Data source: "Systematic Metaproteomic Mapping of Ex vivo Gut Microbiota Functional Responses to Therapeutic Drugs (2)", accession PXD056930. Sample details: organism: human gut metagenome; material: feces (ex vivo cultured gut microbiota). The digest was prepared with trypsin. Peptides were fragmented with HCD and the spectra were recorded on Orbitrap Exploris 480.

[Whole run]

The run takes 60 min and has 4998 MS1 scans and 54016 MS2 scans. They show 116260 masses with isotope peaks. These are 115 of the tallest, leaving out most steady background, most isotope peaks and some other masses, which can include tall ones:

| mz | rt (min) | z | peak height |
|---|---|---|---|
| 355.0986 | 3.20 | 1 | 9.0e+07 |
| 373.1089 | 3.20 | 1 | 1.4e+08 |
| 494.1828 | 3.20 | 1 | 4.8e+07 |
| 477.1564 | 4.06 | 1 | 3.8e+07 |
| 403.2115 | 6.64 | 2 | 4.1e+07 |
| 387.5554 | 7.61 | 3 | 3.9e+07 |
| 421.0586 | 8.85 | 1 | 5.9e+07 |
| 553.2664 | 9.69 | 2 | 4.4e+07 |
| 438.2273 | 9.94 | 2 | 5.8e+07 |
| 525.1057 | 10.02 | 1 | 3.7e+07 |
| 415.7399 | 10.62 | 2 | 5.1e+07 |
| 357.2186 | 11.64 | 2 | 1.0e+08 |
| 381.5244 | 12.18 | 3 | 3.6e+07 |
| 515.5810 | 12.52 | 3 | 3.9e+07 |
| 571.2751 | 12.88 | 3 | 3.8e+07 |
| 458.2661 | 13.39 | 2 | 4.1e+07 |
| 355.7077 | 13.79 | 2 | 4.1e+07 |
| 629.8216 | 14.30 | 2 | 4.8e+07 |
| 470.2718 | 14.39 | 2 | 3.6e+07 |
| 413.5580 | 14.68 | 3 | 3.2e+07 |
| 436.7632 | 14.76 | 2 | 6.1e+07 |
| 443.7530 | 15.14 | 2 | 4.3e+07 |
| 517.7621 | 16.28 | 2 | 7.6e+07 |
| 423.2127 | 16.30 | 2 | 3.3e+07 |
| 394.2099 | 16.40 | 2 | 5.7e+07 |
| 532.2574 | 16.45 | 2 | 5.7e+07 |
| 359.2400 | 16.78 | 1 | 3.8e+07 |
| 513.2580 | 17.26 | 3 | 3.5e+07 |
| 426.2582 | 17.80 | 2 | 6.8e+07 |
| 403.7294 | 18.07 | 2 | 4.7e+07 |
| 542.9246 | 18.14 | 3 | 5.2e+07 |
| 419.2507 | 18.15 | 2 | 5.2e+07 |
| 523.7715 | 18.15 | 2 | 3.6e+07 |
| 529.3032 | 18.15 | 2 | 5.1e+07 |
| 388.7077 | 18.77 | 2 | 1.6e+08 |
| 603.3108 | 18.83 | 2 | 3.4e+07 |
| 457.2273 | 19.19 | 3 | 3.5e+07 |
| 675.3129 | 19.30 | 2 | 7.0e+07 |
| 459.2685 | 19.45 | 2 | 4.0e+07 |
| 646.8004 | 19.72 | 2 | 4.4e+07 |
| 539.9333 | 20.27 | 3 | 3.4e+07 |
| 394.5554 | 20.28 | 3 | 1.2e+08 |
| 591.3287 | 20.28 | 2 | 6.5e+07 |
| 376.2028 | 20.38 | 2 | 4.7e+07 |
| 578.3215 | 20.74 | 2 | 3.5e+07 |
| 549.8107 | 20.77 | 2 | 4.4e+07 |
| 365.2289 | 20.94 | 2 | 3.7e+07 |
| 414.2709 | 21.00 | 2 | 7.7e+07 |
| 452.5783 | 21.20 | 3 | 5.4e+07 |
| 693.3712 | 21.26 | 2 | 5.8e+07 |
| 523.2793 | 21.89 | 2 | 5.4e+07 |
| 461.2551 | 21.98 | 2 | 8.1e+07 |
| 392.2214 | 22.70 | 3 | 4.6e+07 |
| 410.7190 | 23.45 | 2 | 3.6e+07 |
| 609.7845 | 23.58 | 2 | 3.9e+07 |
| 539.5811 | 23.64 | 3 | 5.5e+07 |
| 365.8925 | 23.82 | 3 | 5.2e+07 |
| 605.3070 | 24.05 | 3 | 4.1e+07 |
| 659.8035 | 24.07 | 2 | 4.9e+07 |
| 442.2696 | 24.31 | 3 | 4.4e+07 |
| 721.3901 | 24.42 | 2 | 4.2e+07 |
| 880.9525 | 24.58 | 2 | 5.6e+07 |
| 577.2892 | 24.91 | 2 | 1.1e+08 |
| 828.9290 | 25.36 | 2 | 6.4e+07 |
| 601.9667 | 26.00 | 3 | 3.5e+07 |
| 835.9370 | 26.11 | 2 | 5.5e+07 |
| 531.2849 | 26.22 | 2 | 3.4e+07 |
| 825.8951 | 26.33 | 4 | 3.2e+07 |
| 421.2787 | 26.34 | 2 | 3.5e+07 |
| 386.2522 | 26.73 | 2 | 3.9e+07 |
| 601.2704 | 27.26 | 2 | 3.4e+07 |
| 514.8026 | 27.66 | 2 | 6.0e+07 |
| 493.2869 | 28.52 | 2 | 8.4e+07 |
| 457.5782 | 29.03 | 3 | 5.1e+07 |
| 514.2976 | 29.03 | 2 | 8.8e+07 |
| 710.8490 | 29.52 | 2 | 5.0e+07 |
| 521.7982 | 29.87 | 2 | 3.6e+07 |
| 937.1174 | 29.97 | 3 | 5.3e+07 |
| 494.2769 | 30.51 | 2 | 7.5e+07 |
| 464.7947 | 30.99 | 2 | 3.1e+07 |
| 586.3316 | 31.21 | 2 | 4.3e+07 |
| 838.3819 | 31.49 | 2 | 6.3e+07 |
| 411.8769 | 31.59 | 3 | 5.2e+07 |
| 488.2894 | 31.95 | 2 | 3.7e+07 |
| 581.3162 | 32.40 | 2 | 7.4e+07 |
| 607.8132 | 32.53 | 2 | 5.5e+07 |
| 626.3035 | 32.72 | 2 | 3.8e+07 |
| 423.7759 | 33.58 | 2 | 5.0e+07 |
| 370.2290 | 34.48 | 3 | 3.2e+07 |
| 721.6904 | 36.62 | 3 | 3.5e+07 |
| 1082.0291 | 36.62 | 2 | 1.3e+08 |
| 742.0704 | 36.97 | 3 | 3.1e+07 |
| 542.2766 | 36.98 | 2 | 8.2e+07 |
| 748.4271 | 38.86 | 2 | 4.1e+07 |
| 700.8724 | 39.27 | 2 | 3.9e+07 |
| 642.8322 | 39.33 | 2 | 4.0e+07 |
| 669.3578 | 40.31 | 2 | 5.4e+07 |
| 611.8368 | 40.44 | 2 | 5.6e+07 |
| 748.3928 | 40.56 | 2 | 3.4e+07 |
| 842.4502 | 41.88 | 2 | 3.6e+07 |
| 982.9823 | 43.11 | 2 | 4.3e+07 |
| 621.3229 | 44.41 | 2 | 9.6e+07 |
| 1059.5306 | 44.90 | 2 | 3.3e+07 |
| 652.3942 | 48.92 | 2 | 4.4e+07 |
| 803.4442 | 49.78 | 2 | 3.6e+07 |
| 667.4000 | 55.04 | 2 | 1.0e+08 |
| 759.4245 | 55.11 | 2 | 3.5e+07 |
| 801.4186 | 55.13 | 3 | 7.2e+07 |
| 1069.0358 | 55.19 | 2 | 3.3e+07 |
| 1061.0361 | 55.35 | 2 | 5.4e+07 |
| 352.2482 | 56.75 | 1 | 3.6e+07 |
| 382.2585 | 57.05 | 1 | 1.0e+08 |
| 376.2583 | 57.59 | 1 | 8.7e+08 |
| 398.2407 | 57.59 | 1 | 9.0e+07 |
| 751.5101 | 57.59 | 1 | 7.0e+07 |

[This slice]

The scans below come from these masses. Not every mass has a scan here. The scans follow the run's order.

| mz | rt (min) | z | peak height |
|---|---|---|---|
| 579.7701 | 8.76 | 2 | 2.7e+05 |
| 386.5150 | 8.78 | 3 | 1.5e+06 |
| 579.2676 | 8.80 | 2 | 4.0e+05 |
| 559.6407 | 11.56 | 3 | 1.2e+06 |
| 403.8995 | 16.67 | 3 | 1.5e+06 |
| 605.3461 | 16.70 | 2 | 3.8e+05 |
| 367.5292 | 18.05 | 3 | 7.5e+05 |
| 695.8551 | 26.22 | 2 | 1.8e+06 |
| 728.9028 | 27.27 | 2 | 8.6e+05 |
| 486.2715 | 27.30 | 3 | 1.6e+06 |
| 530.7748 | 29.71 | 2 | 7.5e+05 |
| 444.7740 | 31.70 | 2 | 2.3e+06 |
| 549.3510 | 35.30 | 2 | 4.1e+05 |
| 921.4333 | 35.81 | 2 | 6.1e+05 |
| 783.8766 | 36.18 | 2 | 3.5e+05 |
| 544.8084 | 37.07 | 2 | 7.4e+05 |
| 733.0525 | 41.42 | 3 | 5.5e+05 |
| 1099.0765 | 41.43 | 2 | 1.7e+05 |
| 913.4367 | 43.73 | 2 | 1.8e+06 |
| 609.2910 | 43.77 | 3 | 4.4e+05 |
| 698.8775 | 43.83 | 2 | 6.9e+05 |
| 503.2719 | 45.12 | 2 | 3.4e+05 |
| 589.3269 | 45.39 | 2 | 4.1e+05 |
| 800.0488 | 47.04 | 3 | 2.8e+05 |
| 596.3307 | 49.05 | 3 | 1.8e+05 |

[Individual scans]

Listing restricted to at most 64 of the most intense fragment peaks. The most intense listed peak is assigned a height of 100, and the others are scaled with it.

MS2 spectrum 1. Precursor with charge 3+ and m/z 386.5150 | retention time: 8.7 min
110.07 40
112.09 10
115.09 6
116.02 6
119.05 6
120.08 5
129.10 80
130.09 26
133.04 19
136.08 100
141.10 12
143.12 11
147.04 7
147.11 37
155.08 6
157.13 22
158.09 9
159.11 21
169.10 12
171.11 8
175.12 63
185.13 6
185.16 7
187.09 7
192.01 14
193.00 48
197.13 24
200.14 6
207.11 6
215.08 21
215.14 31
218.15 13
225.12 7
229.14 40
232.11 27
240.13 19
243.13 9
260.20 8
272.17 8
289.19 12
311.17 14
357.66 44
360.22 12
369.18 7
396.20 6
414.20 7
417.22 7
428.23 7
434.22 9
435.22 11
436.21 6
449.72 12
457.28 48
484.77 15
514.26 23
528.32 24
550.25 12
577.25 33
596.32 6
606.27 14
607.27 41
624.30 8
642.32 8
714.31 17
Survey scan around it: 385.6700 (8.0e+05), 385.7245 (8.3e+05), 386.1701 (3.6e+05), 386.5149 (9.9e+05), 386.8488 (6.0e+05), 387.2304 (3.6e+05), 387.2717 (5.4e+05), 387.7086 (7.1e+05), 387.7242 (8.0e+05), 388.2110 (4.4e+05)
Call: C[+57.0215]VALHC[+57.0215]NQR (confidence 0.99)
Matched peaks: 110.07 (immonium H); 112.09 (immonium R-NH3); 133.04 (a_1); 158.09 (y_1-NH3); 175.12 (y_1); 232.11 (a_2); 357.66 (y_5++); 414.20 (y_6++); 417.22 (y_3); 449.72 (y_7++); 577.25 (y_4); 714.31 (y_5)

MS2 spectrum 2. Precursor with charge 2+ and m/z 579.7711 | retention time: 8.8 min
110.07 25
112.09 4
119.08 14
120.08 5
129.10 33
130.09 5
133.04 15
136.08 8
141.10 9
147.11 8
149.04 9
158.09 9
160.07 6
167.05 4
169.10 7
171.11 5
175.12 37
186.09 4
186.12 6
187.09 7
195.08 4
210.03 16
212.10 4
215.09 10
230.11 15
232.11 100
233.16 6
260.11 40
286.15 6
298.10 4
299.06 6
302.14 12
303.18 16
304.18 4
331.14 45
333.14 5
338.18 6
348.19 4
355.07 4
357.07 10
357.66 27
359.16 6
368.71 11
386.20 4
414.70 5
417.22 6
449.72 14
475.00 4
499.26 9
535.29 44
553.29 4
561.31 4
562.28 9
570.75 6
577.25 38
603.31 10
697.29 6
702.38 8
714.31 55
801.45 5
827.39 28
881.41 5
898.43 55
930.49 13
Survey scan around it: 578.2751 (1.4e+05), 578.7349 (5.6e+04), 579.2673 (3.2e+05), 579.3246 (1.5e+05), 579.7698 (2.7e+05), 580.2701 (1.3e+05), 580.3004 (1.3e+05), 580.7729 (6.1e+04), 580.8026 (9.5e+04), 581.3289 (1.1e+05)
Call: C[+57.0215]VALHC[+57.0215]NQR selected as M+1 (confidence 0.99)
Matched peaks: 110.07 (immonium H); 112.09 (immonium R-NH3); 133.04 (a_1); 158.09 (y_1-NH3); 171.11 (int. VA); 175.12 (y_1); 232.11 (a_2); 260.11 (b_2); 286.15 (y_2-NH3); 298.10 (int. HC[+57.0215]); 303.18 (y_2); 331.14 (b_3); 357.66 (y_5++); 417.22 (y_3); 449.72 (y_7++); 499.26 (y_8++); 570.75 (precursor-NH3++); 577.25 (y_4); 697.29 (y_5-NH3); 714.31 (y_5); 827.39 (y_6); 881.41 (y_7-NH3); 898.43 (y_7)

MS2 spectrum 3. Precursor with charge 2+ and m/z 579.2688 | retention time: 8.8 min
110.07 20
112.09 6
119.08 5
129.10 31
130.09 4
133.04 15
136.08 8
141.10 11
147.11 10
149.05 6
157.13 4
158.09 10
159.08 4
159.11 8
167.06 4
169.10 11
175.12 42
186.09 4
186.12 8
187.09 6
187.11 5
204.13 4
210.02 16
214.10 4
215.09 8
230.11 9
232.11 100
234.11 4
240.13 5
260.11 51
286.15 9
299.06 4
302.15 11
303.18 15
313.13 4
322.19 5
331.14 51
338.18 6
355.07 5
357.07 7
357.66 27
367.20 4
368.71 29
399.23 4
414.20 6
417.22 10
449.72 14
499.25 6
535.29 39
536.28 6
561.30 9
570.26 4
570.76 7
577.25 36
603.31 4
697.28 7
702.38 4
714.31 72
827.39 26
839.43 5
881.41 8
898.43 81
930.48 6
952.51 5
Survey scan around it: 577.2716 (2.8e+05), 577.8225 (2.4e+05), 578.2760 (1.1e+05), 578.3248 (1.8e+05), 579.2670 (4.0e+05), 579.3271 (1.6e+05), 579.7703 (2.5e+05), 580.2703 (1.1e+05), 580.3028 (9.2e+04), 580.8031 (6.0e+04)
The same neutral mass as scan 1, in a different charge state and at about the same time. The peaks in common include that scan's y_1, y_3, y_4, y_5, y_5++, y_6++ and y_7++.
Call: C[+57.0215]VALHC[+57.0215]NQR (confidence 0.99)
Matched peaks: 110.07 (immonium H); 112.09 (immonium R-NH3); 133.04 (a_1); 158.09 (y_1-NH3); 175.12 (y_1); 232.11 (a_2); 260.11 (b_2); 286.15 (y_2-NH3); 303.18 (y_2); 313.13 (b_3-H2O); 322.19 (int. ALH); 331.14 (b_3); 357.66 (y_5++); 414.20 (y_6++); 417.22 (y_3); 449.72 (y_7++); 499.25 (y_8++); 570.26 (precursor-H2O++); 570.76 (precursor-NH3++); 577.25 (y_4); 697.28 (y_5-NH3); 714.31 (y_5); 827.39 (y_6); 881.41 (y_7-NH3); 898.43 (y_7)

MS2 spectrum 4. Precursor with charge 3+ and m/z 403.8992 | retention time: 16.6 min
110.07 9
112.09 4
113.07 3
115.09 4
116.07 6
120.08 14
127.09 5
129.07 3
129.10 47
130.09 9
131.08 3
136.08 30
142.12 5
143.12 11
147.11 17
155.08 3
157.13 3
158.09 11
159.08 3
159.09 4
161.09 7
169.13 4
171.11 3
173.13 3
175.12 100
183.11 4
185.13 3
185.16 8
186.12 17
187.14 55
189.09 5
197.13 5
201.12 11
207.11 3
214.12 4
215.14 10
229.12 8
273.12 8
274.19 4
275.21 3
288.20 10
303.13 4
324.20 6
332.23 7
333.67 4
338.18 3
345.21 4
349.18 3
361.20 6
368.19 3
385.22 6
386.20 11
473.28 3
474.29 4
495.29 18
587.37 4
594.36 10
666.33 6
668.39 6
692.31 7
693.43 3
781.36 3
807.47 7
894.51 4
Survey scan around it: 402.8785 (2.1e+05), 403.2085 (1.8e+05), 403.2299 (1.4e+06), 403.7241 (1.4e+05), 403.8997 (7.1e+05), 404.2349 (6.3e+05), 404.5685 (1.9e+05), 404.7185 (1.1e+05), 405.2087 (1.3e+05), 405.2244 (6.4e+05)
Call: TITSNVVYGKK (confidence 0.99)
Matched peaks: 129.10 (y_1-H2O); 130.09 (y_1-NH3); 136.08 (immonium Y); 147.11 (y_1); 187.14 (a_2); 197.13 (b_2-H2O); 215.14 (b_2); 275.21 (y_2); 303.13 (int. TSN); 332.23 (y_3); 349.18 (int. YGK); 495.29 (y_4); 594.36 (y_5); 693.43 (y_6); 807.47 (y_7); 894.51 (y_8)

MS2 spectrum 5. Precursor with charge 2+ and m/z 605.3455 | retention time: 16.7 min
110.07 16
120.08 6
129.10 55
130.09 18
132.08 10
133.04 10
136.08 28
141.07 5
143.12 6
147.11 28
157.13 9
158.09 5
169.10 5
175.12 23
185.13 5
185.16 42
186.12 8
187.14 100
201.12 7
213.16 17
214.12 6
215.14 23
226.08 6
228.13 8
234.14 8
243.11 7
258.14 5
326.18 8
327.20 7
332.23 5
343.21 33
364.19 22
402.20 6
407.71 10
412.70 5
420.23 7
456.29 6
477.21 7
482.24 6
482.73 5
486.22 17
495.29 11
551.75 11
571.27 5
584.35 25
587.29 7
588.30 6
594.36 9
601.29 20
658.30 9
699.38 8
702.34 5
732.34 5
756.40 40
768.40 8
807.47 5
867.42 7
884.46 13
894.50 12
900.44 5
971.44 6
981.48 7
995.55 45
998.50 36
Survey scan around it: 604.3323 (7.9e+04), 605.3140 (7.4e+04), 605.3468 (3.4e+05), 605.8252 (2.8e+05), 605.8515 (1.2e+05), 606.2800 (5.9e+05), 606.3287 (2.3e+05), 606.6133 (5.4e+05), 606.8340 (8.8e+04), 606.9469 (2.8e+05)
Same neutral mass as scan 4, at another charge and at about the same time. Shared peaks include that scan's b_2, y_1, y_3, y_4, y_5, y_7 and y_8.
Call: TITSNVVYGKK (confidence 0.99)
Matched peaks: 129.10 (y_1-H2O); 130.09 (y_1-NH3); 136.08 (immonium Y); 147.11 (y_1); 187.14 (a_2); 215.14 (b_2); 332.23 (y_3); 402.20 (int. TSNV); 495.29 (y_4); 594.36 (y_5); 807.47 (y_7); 894.50 (y_8); 995.55 (y_9)

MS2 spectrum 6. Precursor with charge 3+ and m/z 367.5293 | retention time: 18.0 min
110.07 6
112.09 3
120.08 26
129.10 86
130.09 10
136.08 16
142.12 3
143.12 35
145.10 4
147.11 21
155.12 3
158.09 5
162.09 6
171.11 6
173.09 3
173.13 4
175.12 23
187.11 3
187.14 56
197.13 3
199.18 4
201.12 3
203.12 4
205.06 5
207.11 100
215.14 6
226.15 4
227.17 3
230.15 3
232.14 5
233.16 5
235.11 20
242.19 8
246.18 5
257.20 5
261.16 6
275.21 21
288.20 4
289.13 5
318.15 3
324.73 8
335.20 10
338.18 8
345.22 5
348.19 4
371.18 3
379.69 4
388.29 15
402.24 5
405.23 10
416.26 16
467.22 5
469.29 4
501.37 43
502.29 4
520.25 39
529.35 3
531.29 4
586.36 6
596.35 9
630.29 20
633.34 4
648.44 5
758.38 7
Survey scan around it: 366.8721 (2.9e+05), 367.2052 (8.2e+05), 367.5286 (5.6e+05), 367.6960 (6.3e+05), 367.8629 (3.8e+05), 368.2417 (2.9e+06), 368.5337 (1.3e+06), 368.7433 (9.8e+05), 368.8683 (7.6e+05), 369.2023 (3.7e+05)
Call: GLATKYEYR (confidence 0.90)
Matched peaks: 112.09 (immonium R-NH3); 136.08 (immonium Y); 143.12 (a_2); 158.09 (y_1-NH3); 171.11 (b_2); 175.12 (y_1); 338.18 (y_2); 371.18 (y_5-NH3++); 379.69 (y_5++); 467.22 (y_3); 630.29 (y_4); 758.38 (y_5)

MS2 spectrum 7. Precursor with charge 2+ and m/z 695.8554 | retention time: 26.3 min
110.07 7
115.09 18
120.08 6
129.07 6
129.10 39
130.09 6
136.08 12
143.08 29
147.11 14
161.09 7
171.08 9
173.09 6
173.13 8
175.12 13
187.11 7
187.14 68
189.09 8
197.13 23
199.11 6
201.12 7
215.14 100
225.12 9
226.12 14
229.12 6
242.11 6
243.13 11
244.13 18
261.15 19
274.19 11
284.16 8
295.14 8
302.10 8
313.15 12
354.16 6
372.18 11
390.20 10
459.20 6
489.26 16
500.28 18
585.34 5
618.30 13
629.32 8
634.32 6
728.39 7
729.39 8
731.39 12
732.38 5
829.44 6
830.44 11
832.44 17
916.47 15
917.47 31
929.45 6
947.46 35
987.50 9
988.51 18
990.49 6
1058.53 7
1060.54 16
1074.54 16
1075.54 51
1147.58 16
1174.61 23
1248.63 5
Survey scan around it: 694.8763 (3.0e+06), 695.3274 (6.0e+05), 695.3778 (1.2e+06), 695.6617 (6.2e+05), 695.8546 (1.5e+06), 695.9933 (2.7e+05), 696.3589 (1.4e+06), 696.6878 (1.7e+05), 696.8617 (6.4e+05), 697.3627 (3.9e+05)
Call: AATSLDTLEVENK (confidence 0.99)
Matched peaks: 115.09 (a_2); 129.10 (y_1-H2O); 130.09 (y_1-NH3); 143.08 (b_2); 147.11 (y_1); 226.12 (b_3-H2O); 244.13 (b_3); 261.15 (y_2); 313.15 (b_4-H2O); 372.18 (y_3-H2O); 390.20 (y_3); 459.20 (int. DTLE); 489.26 (y_4); 618.30 (y_5); 731.39 (y_6); 832.44 (y_7); 929.45 (y_8-H2O); 947.46 (y_8); 1060.54 (y_9); 1147.58 (y_10); 1248.63 (y_11)
Further peaks fit a co-eluting peptide: TLVSASTVEPEVR (2+), giving 175.12 (y_1); 215.14 (b_2); 274.19 (y_2); 500.28 (y_4); 629.32 (y_5); 728.39 (y_6); 829.44 (y_7); 916.47 (y_8); 1074.54 (y_10)

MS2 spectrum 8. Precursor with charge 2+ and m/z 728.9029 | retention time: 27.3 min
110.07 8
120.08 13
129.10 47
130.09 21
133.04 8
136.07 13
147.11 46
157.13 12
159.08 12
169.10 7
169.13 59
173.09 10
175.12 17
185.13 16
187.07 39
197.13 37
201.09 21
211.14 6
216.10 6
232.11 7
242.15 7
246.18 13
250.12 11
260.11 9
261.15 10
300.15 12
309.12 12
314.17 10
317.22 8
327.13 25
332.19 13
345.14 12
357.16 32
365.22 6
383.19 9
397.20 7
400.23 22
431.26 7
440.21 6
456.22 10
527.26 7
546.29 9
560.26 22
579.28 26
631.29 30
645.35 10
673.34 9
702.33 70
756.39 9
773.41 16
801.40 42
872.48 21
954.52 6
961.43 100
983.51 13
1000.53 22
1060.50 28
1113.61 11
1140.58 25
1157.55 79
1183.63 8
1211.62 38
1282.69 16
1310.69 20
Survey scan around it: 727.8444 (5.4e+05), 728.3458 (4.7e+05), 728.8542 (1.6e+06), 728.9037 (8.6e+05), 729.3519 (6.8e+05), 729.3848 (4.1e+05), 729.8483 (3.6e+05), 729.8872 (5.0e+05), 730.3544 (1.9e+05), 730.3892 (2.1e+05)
Call: IAELLREEGEAVK (confidence 0.99)
Matched peaks: 129.10 (y_1-H2O); 130.09 (y_1-NH3); 147.11 (y_1); 157.13 (a_2); 185.13 (b_2); 246.18 (y_2); 314.17 (b_3); 317.22 (y_3); 954.52 (b_8); 1140.58 (b_10); 1183.63 (a_11); 1211.62 (b_11); 1282.69 (a_12); 1310.69 (b_12)
Further peaks fit a co-eluting peptide: GELPVC[+57.0215]VAAC[+57.0215]PQR (2+), giving 175.12 (y_1); 187.07 (b_2); 300.15 (b_3); 397.20 (b_4); 400.23 (y_3); 560.26 (y_4); 631.29 (y_5); 702.33 (y_6); 801.40 (y_7); 961.43 (y_8); 1060.50 (y_9); 1157.55 (y_10)

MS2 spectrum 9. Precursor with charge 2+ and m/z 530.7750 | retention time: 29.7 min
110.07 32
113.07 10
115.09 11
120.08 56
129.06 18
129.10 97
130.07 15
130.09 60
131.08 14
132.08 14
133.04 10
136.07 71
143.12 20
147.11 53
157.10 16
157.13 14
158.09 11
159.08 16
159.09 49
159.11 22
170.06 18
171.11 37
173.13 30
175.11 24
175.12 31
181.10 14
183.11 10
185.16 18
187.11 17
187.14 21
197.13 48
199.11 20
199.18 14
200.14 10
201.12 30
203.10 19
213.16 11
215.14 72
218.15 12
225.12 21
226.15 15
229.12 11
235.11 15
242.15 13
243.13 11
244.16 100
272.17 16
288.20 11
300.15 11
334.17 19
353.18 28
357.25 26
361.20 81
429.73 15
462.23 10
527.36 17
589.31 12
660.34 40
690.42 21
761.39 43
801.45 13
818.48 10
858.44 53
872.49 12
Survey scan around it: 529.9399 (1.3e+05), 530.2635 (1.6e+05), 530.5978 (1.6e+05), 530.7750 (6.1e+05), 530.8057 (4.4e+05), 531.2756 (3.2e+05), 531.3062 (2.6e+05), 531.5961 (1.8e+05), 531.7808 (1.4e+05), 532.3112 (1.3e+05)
Call: TTPTALDWR (confidence 0.99)
Matched peaks: 158.09 (y_1-NH3); 159.09 (immonium W); 175.11 (a_2); 175.12 (y_1); 203.10 (b_2); 300.15 (b_3); 361.20 (y_2); 429.73 (y_7++); 589.31 (y_4); 660.34 (y_5); 761.39 (y_6); 858.44 (y_7)

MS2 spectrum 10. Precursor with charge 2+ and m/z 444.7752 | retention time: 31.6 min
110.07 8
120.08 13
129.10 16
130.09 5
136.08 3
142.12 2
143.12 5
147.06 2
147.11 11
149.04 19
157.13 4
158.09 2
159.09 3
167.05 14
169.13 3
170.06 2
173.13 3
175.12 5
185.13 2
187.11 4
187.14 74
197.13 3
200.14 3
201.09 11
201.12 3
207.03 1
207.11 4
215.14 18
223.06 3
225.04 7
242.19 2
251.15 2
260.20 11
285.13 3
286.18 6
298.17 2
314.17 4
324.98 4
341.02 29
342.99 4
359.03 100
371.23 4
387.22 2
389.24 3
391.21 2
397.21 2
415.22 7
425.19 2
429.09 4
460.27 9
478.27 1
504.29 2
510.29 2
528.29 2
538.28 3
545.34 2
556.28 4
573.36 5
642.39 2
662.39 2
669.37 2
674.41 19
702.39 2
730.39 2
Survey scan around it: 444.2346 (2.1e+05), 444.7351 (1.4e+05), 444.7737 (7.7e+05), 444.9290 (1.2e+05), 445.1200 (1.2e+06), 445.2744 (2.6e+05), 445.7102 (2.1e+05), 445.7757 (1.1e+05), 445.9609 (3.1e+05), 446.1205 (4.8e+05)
Call: TILTAELK (confidence 0.80); alternatively TITLAELK (confidence 0.05); alternatively none of these (confidence 0.15)
Matched peaks for the leading candidate: 129.10 (y_1-H2O); 130.09 (y_1-NH3); 147.11 (y_1); 187.14 (a_2); 197.13 (b_2-H2O); 215.14 (b_2); 242.19 (y_2-H2O); 260.20 (y_2); 286.18 (int. LTA); 314.17 (int. AEL); 371.23 (y_3-H2O); 389.24 (y_3); 415.22 (int. LTAE); 460.27 (y_4); 674.41 (y_6)

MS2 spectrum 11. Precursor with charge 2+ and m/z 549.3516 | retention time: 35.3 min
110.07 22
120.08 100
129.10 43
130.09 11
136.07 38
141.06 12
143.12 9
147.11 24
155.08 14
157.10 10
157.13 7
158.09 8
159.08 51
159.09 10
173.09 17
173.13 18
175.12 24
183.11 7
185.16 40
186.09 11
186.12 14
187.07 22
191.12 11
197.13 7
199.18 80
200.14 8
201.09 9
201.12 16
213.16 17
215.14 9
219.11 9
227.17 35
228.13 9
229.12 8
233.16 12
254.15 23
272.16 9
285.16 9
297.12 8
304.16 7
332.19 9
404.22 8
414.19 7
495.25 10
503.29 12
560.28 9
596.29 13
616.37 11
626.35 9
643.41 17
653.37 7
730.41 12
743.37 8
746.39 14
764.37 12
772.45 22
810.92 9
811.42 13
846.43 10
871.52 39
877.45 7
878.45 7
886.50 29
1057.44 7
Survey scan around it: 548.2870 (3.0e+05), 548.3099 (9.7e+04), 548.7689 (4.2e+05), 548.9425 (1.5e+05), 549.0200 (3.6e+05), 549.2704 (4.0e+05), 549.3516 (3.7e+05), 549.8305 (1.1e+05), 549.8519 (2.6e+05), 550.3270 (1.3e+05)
Call: unknown

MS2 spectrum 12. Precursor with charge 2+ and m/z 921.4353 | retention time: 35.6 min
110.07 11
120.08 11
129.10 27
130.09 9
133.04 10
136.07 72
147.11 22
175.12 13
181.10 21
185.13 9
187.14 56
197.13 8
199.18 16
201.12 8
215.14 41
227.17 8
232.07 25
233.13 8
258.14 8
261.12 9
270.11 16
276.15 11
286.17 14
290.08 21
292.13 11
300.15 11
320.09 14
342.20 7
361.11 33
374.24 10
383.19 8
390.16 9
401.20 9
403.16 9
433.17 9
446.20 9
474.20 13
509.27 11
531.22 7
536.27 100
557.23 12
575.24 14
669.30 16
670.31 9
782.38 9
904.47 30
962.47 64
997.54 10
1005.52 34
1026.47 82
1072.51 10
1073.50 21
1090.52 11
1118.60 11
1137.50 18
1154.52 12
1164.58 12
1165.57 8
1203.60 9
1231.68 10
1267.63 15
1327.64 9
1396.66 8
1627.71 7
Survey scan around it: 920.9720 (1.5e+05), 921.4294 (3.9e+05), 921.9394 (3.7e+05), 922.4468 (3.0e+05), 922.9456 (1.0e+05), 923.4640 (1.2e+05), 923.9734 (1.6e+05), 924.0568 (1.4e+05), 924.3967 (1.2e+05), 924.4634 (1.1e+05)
Call: TIAC[+57.0215]EIQPM[+15.9949]LC[+57.0215]GSAFK (confidence 0.99)
Matched peaks: 120.08 (immonium F); 129.10 (y_1-H2O); 130.09 (y_1-NH3); 133.04 (immonium C(cam)); 147.11 (y_1); 187.14 (a_2); 197.13 (b_2-H2O); 215.14 (b_2); 286.17 (b_3); 361.11 (int. AC[+57.0215]E); 403.16 (int. C[+57.0215]EI); 446.20 (b_4); 474.20 (int. IAC[+57.0215]E); 509.27 (y_5); 531.22 (int. C[+57.0215]EIQ); 557.23 (b_5-H2O); 575.24 (b_5); 669.30 (y_6); 670.31 (b_6-H2O); 782.38 (y_7); 962.47 (y_9-CH4SO); 1026.47 (y_9); 1090.52 (y_10-CH4SO); 1137.50 (y_10-NH3); 1154.52 (y_10); 1203.60 (y_11-CH4SO); 1267.63 (y_11); 1396.66 (y_12); 1627.71 (y_14)
Further peaks fit a co-eluting peptide: YQDGM[+15.9949]LITPTGIPYEK (2+), giving 276.15 (y_2); 292.13 (b_2); 536.27 (y_4); 904.47 (y_8); 1005.52 (y_9); 1118.60 (y_10); 1231.68 (y_11)

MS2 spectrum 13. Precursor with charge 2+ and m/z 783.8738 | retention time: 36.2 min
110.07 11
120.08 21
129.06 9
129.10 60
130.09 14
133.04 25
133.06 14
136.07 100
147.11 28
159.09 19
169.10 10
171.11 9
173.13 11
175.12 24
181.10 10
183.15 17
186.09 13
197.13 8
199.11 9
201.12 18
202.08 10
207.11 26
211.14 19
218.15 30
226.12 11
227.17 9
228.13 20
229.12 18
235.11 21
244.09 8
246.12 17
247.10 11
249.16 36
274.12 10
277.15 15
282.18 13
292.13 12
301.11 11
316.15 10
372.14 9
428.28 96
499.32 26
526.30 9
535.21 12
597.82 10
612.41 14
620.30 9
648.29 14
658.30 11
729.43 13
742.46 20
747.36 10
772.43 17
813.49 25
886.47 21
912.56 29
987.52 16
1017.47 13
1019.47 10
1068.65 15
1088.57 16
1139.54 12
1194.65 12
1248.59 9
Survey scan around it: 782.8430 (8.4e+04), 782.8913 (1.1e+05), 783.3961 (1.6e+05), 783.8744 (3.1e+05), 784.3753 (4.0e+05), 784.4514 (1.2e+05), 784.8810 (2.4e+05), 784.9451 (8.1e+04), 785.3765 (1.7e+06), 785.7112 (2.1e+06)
Call: not identified

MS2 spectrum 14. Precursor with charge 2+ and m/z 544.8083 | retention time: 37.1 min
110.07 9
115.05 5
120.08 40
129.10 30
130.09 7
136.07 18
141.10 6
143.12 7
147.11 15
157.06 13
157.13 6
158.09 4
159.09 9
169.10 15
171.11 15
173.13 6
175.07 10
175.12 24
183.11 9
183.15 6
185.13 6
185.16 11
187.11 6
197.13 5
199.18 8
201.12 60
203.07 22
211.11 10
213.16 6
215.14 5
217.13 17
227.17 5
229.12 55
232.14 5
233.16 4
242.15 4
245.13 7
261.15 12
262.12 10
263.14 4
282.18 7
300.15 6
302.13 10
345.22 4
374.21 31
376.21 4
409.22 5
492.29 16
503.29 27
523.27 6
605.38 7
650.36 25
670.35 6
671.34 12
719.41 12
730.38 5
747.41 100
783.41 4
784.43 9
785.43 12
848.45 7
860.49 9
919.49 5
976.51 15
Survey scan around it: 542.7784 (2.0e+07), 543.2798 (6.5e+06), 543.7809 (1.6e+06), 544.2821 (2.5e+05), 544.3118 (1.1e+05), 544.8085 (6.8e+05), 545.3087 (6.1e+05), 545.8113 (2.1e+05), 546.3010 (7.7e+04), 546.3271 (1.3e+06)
Call: EVIPFGASLR (confidence 0.85); alternatively EVIPFGSALR (confidence 0.05)
Matched peaks for the leading candidate: 120.08 (immonium F); 158.09 (y_1-NH3); 175.12 (y_1); 185.16 (int. VI-CO); 201.12 (a_2); 211.11 (b_2-H2O); 213.16 (int. VI); 217.13 (int. PF-CO); 229.12 (b_2); 245.13 (int. PF); 374.21 (y_7++); 503.29 (y_5); 650.36 (y_6); 730.38 (y_7-NH3); 747.41 (y_7); 860.49 (y_8)

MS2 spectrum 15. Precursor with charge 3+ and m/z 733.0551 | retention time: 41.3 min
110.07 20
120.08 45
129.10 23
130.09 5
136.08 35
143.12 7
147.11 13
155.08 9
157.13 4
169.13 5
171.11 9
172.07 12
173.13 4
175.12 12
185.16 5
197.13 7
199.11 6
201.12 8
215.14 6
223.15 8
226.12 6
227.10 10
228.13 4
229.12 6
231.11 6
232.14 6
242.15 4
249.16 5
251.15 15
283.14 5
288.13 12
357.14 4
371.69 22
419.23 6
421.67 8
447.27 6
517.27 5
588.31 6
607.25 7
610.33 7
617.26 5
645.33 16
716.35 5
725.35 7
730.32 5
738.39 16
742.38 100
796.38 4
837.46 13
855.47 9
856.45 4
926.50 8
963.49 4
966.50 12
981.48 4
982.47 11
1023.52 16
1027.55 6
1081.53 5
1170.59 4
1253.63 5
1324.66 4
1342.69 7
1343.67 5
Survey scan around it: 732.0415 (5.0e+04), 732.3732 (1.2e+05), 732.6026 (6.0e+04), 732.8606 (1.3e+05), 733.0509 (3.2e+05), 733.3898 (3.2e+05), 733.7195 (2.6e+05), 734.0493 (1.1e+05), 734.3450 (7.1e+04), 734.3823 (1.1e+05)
Call: HLPVYQVEGFTAIPGAGVEGR (confidence 0.99)
Matched peaks: 110.07 (immonium H); 120.08 (immonium F); 136.08 (immonium Y); 155.08 (int. PG); 169.13 (int. PV-CO); 175.12 (y_1); 197.13 (int. PV); 201.12 (int. VE-CO); 223.15 (a_2); 226.12 (int. PGA); 228.13 (int. QV); 229.12 (int. VE); 232.14 (y_2); 251.15 (b_2); 283.14 (int. PGAG); 371.69 (y_8++); 419.23 (b_7++); 447.27 (b_4); 517.27 (y_5); 588.31 (y_6); 610.33 (b_5); 645.33 (y_7); 716.35 (int. PVYQVE); 725.35 (y_8-NH3); 738.39 (b_6); 742.38 (y_8); 837.46 (b_7); 855.47 (y_9); 926.50 (y_10); 966.50 (b_8); 1023.52 (b_9); 1027.55 (y_11); 1170.59 (b_10); 1253.63 (b_11-H2O); 1324.66 (b_12-H2O)

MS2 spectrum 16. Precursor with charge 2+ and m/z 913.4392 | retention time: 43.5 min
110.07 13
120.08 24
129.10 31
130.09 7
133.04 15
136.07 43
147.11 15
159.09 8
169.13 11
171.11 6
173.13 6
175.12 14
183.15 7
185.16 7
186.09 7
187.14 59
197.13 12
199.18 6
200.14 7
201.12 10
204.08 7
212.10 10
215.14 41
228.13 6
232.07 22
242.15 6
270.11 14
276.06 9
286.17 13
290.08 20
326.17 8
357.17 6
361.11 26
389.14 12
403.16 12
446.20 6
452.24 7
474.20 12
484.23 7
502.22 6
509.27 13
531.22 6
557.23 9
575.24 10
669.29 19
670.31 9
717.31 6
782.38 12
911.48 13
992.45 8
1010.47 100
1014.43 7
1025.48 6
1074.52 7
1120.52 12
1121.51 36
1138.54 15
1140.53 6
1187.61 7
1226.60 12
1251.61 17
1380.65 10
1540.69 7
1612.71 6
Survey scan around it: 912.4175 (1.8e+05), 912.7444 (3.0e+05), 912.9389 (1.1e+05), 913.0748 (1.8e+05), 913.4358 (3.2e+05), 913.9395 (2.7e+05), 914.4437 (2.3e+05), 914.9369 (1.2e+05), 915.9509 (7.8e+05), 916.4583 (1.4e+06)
Compared with scan 12, the neutral mass is about 15.99 Da lighter. Recurring here: scan 12's b_2, b_3, b_4, b_5, y_1, y_5, y_6 and y_7. Shifted by that mass: scan 12's y_9 to 1010.47, y_10 to 1138.54, y_11 to 1251.61, y_12 to 1380.65.
Call: TIAC[+57.0215]EIQPMLC[+57.0215]GSAFK (confidence 0.99)
Matched peaks: 120.08 (immonium F); 129.10 (y_1-H2O); 130.09 (y_1-NH3); 133.04 (immonium C(cam)); 147.11 (y_1); 187.14 (a_2); 197.13 (b_2-H2O); 204.08 (int. AC[+57.0215]-CO); 215.14 (b_2); 232.07 (int. AC[+57.0215]); 242.15 (int. IQ); 286.17 (b_3); 290.08 (int. C[+57.0215]E); 361.11 (int. AC[+57.0215]E); 403.16 (int. C[+57.0215]EI); 446.20 (b_4); 452.24 (y_4); 474.20 (int. IAC[+57.0215]E); 509.27 (y_5); 531.22 (int. C[+57.0215]EIQ); 557.23 (b_5-H2O); 575.24 (b_5); 669.29 (y_6); 670.31 (b_6-H2O); 782.38 (y_7); 992.45 (y_9-H2O); 1010.47 (y_9); 1120.52 (y_10-H2O); 1121.51 (y_10-NH3); 1138.54 (y_10); 1140.53 (b_10-NH3); 1251.61 (y_11); 1380.65 (y_12); 1540.69 (y_13)

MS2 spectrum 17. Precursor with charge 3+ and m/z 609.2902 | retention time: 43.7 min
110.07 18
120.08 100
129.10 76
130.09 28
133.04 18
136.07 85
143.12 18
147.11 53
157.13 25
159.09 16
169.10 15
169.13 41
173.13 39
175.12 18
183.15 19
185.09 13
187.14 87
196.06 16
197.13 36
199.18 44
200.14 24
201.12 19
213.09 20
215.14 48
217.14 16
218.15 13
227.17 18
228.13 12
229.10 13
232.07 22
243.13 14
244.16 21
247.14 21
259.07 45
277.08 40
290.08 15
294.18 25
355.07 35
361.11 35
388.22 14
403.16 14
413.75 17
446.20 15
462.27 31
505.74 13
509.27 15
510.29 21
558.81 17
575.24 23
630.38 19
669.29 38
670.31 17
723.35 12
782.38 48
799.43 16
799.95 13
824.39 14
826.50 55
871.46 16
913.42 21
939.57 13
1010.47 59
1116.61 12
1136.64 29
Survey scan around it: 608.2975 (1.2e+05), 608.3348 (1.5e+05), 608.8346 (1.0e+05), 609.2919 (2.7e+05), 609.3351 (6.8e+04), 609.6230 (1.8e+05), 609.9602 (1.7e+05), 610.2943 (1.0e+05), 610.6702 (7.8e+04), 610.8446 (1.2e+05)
The same neutral mass as scan 16, in a different charge state and at about the same time. Shared peaks include scan 16's b_2, b_4, b_5, y_1, y_5, y_6, y_7 and y_9.
Call: TIAC[+57.0215]EIQPMLC[+57.0215]GSAFK (confidence 0.99)
Matched peaks: 120.08 (immonium F); 129.10 (y_1-H2O); 130.09 (y_1-NH3); 133.04 (immonium C(cam)); 147.11 (y_1); 187.14 (a_2); 197.13 (b_2-H2O); 215.14 (b_2); 294.18 (y_2); 361.11 (int. AC[+57.0215]E); 403.16 (int. C[+57.0215]EI); 446.20 (b_4); 505.74 (y_9++); 509.27 (y_5); 575.24 (b_5); 669.29 (y_6); 670.31 (b_6-H2O); 782.38 (y_7); 913.42 (y_8); 1010.47 (y_9)

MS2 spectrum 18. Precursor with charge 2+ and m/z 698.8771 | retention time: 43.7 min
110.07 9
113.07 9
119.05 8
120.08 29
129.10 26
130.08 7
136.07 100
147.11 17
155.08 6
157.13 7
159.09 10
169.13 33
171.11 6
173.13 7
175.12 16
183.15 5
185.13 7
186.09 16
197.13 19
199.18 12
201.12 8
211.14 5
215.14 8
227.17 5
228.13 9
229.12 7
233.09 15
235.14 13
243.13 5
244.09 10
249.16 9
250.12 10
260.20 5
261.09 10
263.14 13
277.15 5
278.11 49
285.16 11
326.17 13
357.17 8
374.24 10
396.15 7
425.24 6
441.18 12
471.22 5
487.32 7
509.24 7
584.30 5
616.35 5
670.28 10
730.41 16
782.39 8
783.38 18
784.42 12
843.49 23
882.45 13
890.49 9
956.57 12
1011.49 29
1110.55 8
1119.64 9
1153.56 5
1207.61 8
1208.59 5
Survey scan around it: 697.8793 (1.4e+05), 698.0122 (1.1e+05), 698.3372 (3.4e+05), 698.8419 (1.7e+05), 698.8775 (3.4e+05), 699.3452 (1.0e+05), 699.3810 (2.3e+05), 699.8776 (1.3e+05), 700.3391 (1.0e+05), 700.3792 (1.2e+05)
Call: YNYLINELNIK (confidence 0.99)
Matched peaks: 129.10 (y_1-H2O); 130.08 (y_1-NH3); 136.07 (immonium Y); 147.11 (y_1); 250.12 (a_2); 260.20 (y_2); 261.09 (b_2-NH3); 278.11 (b_2); 374.24 (y_3); 441.18 (b_3); 471.22 (int. NELN); 487.32 (y_4); 730.41 (y_6); 843.49 (y_7); 956.57 (y_8); 1119.64 (y_9)

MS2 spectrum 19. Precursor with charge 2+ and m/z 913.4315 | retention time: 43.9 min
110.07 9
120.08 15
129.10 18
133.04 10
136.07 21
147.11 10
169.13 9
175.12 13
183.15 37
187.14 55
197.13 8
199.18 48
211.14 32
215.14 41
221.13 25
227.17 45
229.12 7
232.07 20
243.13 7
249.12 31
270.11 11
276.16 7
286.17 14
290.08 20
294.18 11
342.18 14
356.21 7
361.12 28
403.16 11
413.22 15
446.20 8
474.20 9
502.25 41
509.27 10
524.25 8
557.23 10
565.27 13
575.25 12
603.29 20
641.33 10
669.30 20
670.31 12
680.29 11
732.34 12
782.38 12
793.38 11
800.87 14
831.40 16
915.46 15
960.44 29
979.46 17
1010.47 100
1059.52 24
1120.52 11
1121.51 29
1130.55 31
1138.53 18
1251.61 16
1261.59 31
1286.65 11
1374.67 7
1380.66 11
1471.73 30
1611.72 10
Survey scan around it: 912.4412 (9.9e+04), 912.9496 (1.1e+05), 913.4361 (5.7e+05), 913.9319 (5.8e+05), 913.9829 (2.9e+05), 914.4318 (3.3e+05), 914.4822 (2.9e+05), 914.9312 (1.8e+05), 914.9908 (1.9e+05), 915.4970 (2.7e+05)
The same neutral mass as scan 17, in a different charge state and at about the same time. Shared peaks include that scan's b_4, b_5, y_1, y_2, y_5, y_6, y_7 and y_9.
Call: TIAC[+57.0215]EIQPMLC[+57.0215]GSAFK (confidence 0.99)
Matched peaks: 120.08 (immonium F); 129.10 (y_1-H2O); 133.04 (immonium C(cam)); 147.11 (y_1); 187.14 (a_2); 197.13 (b_2-H2O); 215.14 (b_2); 286.17 (b_3); 294.18 (y_2); 342.18 (int. PML); 361.12 (int. AC[+57.0215]E); 403.16 (int. C[+57.0215]EI); 446.20 (b_4); 474.20 (int. IAC[+57.0215]E); 509.27 (y_5); 557.23 (b_5-H2O); 575.25 (b_5); 669.30 (y_6); 782.38 (y_7); 1010.47 (y_9); 1120.52 (y_10-H2O); 1121.51 (y_10-NH3); 1138.53 (y_10); 1251.61 (y_11); 1380.66 (y_12); 1611.72 (y_14)

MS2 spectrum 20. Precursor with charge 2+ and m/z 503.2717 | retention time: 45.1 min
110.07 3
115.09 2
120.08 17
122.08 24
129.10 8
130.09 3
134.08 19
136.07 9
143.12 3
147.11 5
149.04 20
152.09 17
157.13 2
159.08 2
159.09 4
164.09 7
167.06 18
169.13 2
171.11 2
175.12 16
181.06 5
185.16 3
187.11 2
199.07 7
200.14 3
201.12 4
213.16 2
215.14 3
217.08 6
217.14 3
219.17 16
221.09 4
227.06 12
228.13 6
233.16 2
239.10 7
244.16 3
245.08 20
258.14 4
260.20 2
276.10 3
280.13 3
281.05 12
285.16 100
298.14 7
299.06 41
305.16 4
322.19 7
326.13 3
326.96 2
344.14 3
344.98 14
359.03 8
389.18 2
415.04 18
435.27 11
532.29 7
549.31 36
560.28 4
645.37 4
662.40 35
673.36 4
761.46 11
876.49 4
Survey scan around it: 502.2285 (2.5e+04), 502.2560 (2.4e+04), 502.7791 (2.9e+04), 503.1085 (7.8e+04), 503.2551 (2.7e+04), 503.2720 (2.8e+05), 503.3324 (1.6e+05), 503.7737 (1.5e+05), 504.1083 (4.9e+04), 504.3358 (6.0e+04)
Call: EDVLNLFR (confidence 0.99)
Matched peaks: 120.08 (immonium F); 175.12 (y_1); 217.08 (a_2); 227.06 (b_2-H2O); 245.08 (b_2); 305.16 (y_2-NH3); 322.19 (y_2); 326.13 (b_3-H2O); 344.14 (b_3); 435.27 (y_3); 532.29 (y_4-NH3); 549.31 (y_4); 645.37 (y_5-NH3); 662.40 (y_5); 761.46 (y_6); 876.49 (y_7)

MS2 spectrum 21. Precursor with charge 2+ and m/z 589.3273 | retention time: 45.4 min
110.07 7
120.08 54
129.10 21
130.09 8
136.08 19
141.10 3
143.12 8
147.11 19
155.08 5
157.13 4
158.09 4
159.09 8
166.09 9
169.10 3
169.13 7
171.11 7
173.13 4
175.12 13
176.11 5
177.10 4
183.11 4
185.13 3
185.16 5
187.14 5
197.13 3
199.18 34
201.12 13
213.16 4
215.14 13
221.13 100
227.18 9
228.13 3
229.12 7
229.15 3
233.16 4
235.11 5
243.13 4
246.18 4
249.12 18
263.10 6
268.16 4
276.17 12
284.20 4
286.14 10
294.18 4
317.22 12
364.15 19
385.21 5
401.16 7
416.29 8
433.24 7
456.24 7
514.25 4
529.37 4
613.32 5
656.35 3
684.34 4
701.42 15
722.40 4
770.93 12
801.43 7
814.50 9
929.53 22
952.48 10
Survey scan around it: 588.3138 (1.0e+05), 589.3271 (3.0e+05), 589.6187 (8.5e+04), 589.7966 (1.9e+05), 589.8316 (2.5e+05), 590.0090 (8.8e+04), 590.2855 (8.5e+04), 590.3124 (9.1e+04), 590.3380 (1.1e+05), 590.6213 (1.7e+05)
Call: TFDLGDIVAVK (confidence 0.99)
Matched peaks: 120.08 (immonium F); 129.10 (y_1-H2O); 130.09 (y_1-NH3); 143.12 (int. LG-CO); 147.11 (y_1); 171.11 (int. LG); 185.16 (int. IV-CO); 201.12 (int. DL-CO); 213.16 (int. IV); 221.13 (a_2); 229.12 (int. DL); 229.15 (y_2-NH3); 235.11 (int. FD-CO); 246.18 (y_2); 249.12 (b_2); 263.10 (int. FD); 284.20 (int. IVA); 286.14 (int. DLG); 317.22 (y_3); 364.15 (b_3); 385.21 (int. GDIV); 401.16 (int. DLGD); 416.29 (y_4); 529.37 (y_5); 701.42 (y_7); 814.50 (y_8); 929.53 (y_9)

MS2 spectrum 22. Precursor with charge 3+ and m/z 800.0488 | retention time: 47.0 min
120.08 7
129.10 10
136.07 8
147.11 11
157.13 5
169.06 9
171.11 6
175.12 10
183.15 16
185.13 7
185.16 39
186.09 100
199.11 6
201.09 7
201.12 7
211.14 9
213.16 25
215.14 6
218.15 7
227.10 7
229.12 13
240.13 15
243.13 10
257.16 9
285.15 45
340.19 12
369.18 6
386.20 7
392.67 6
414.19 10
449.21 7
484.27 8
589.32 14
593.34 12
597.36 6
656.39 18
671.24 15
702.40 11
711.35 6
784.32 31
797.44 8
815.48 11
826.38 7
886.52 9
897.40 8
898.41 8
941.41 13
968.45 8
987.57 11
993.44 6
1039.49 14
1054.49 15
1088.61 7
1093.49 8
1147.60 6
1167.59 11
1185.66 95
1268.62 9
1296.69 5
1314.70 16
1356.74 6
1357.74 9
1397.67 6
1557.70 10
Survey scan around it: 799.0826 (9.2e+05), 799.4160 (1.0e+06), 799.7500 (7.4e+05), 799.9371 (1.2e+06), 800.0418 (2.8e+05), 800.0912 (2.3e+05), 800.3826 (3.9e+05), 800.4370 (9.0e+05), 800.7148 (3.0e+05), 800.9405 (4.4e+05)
Call: VLAEGEELC[+57.0215]ETLLDDC[+57.0215]FTKR (confidence 0.99)
Matched peaks: 120.08 (immonium F); 175.12 (y_1); 185.16 (a_2); 213.16 (b_2); 711.35 (y_5); 826.38 (y_6); 941.41 (y_7); 993.44 (y_16++); 1054.49 (y_8); 1093.49 (y_18++); 1167.59 (y_9); 1268.62 (y_10); 1397.67 (y_11); 1557.70 (y_12)
Further peaks fit a co-eluting peptide: ANVEPTTALIAELEK (2+), giving 147.11 (y_1); 186.09 (b_2); 285.15 (b_3); 414.19 (b_4); 589.32 (y_5); 702.40 (y_6); 815.48 (y_7); 886.52 (y_8); 987.57 (y_9); 1088.61 (y_10); 1185.66 (y_11); 1314.70 (y_12)

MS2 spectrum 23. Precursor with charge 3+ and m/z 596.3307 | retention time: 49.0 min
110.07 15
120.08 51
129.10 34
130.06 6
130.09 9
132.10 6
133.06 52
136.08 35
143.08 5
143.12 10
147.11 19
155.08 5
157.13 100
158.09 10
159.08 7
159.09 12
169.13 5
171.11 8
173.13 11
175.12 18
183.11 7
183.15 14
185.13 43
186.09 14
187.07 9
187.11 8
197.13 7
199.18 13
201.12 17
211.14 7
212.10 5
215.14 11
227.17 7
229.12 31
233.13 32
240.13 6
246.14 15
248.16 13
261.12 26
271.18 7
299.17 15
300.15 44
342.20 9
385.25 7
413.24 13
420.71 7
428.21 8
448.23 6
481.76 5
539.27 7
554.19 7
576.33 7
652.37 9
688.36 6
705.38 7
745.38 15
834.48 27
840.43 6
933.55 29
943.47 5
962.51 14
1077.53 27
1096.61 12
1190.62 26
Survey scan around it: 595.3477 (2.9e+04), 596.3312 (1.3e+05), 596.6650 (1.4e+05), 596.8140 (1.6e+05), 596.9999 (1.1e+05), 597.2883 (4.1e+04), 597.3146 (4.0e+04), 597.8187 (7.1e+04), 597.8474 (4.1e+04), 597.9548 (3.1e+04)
Call: unknown

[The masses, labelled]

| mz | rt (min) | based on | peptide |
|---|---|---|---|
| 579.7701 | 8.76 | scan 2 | C[+57.0215]VALHC[+57.0215]NQR selected as M+1 |
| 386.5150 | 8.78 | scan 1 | C[+57.0215]VALHC[+57.0215]NQR |
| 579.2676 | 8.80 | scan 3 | C[+57.0215]VALHC[+57.0215]NQR |
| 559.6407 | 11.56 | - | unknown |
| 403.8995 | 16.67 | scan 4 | TITSNVVYGKK |
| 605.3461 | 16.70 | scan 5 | TITSNVVYGKK |
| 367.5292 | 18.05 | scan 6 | GLATKYEYR |
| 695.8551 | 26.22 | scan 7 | AATSLDTLEVENK |
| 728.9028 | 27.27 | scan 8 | IAELLREEGEAVK |
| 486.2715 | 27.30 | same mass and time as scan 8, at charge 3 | IAELLREEGEAVK |
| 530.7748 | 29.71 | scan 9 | TTPTALDWR |
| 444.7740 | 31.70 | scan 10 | TILTAELK (uncertain) |
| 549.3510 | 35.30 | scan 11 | unknown |
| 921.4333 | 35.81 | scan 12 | TIAC[+57.0215]EIQPM[+15.9949]LC[+57.0215]GSAFK |
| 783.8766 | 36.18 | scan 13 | unknown |
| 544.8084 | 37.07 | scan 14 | EVIPFGASLR |
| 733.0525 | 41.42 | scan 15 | HLPVYQVEGFTAIPGAGVEGR |
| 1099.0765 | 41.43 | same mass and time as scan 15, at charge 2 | HLPVYQVEGFTAIPGAGVEGR |
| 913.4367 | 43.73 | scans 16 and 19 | TIAC[+57.0215]EIQPMLC[+57.0215]GSAFK |
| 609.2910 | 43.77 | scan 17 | TIAC[+57.0215]EIQPMLC[+57.0215]GSAFK |
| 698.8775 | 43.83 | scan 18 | YNYLINELNIK |
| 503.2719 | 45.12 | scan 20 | EDVLNLFR |
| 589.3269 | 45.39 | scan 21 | TFDLGDIVAVK |
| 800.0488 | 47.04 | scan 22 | VLAEGEELC[+57.0215]ETLLDDC[+57.0215]FTKR |
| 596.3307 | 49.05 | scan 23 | unknown |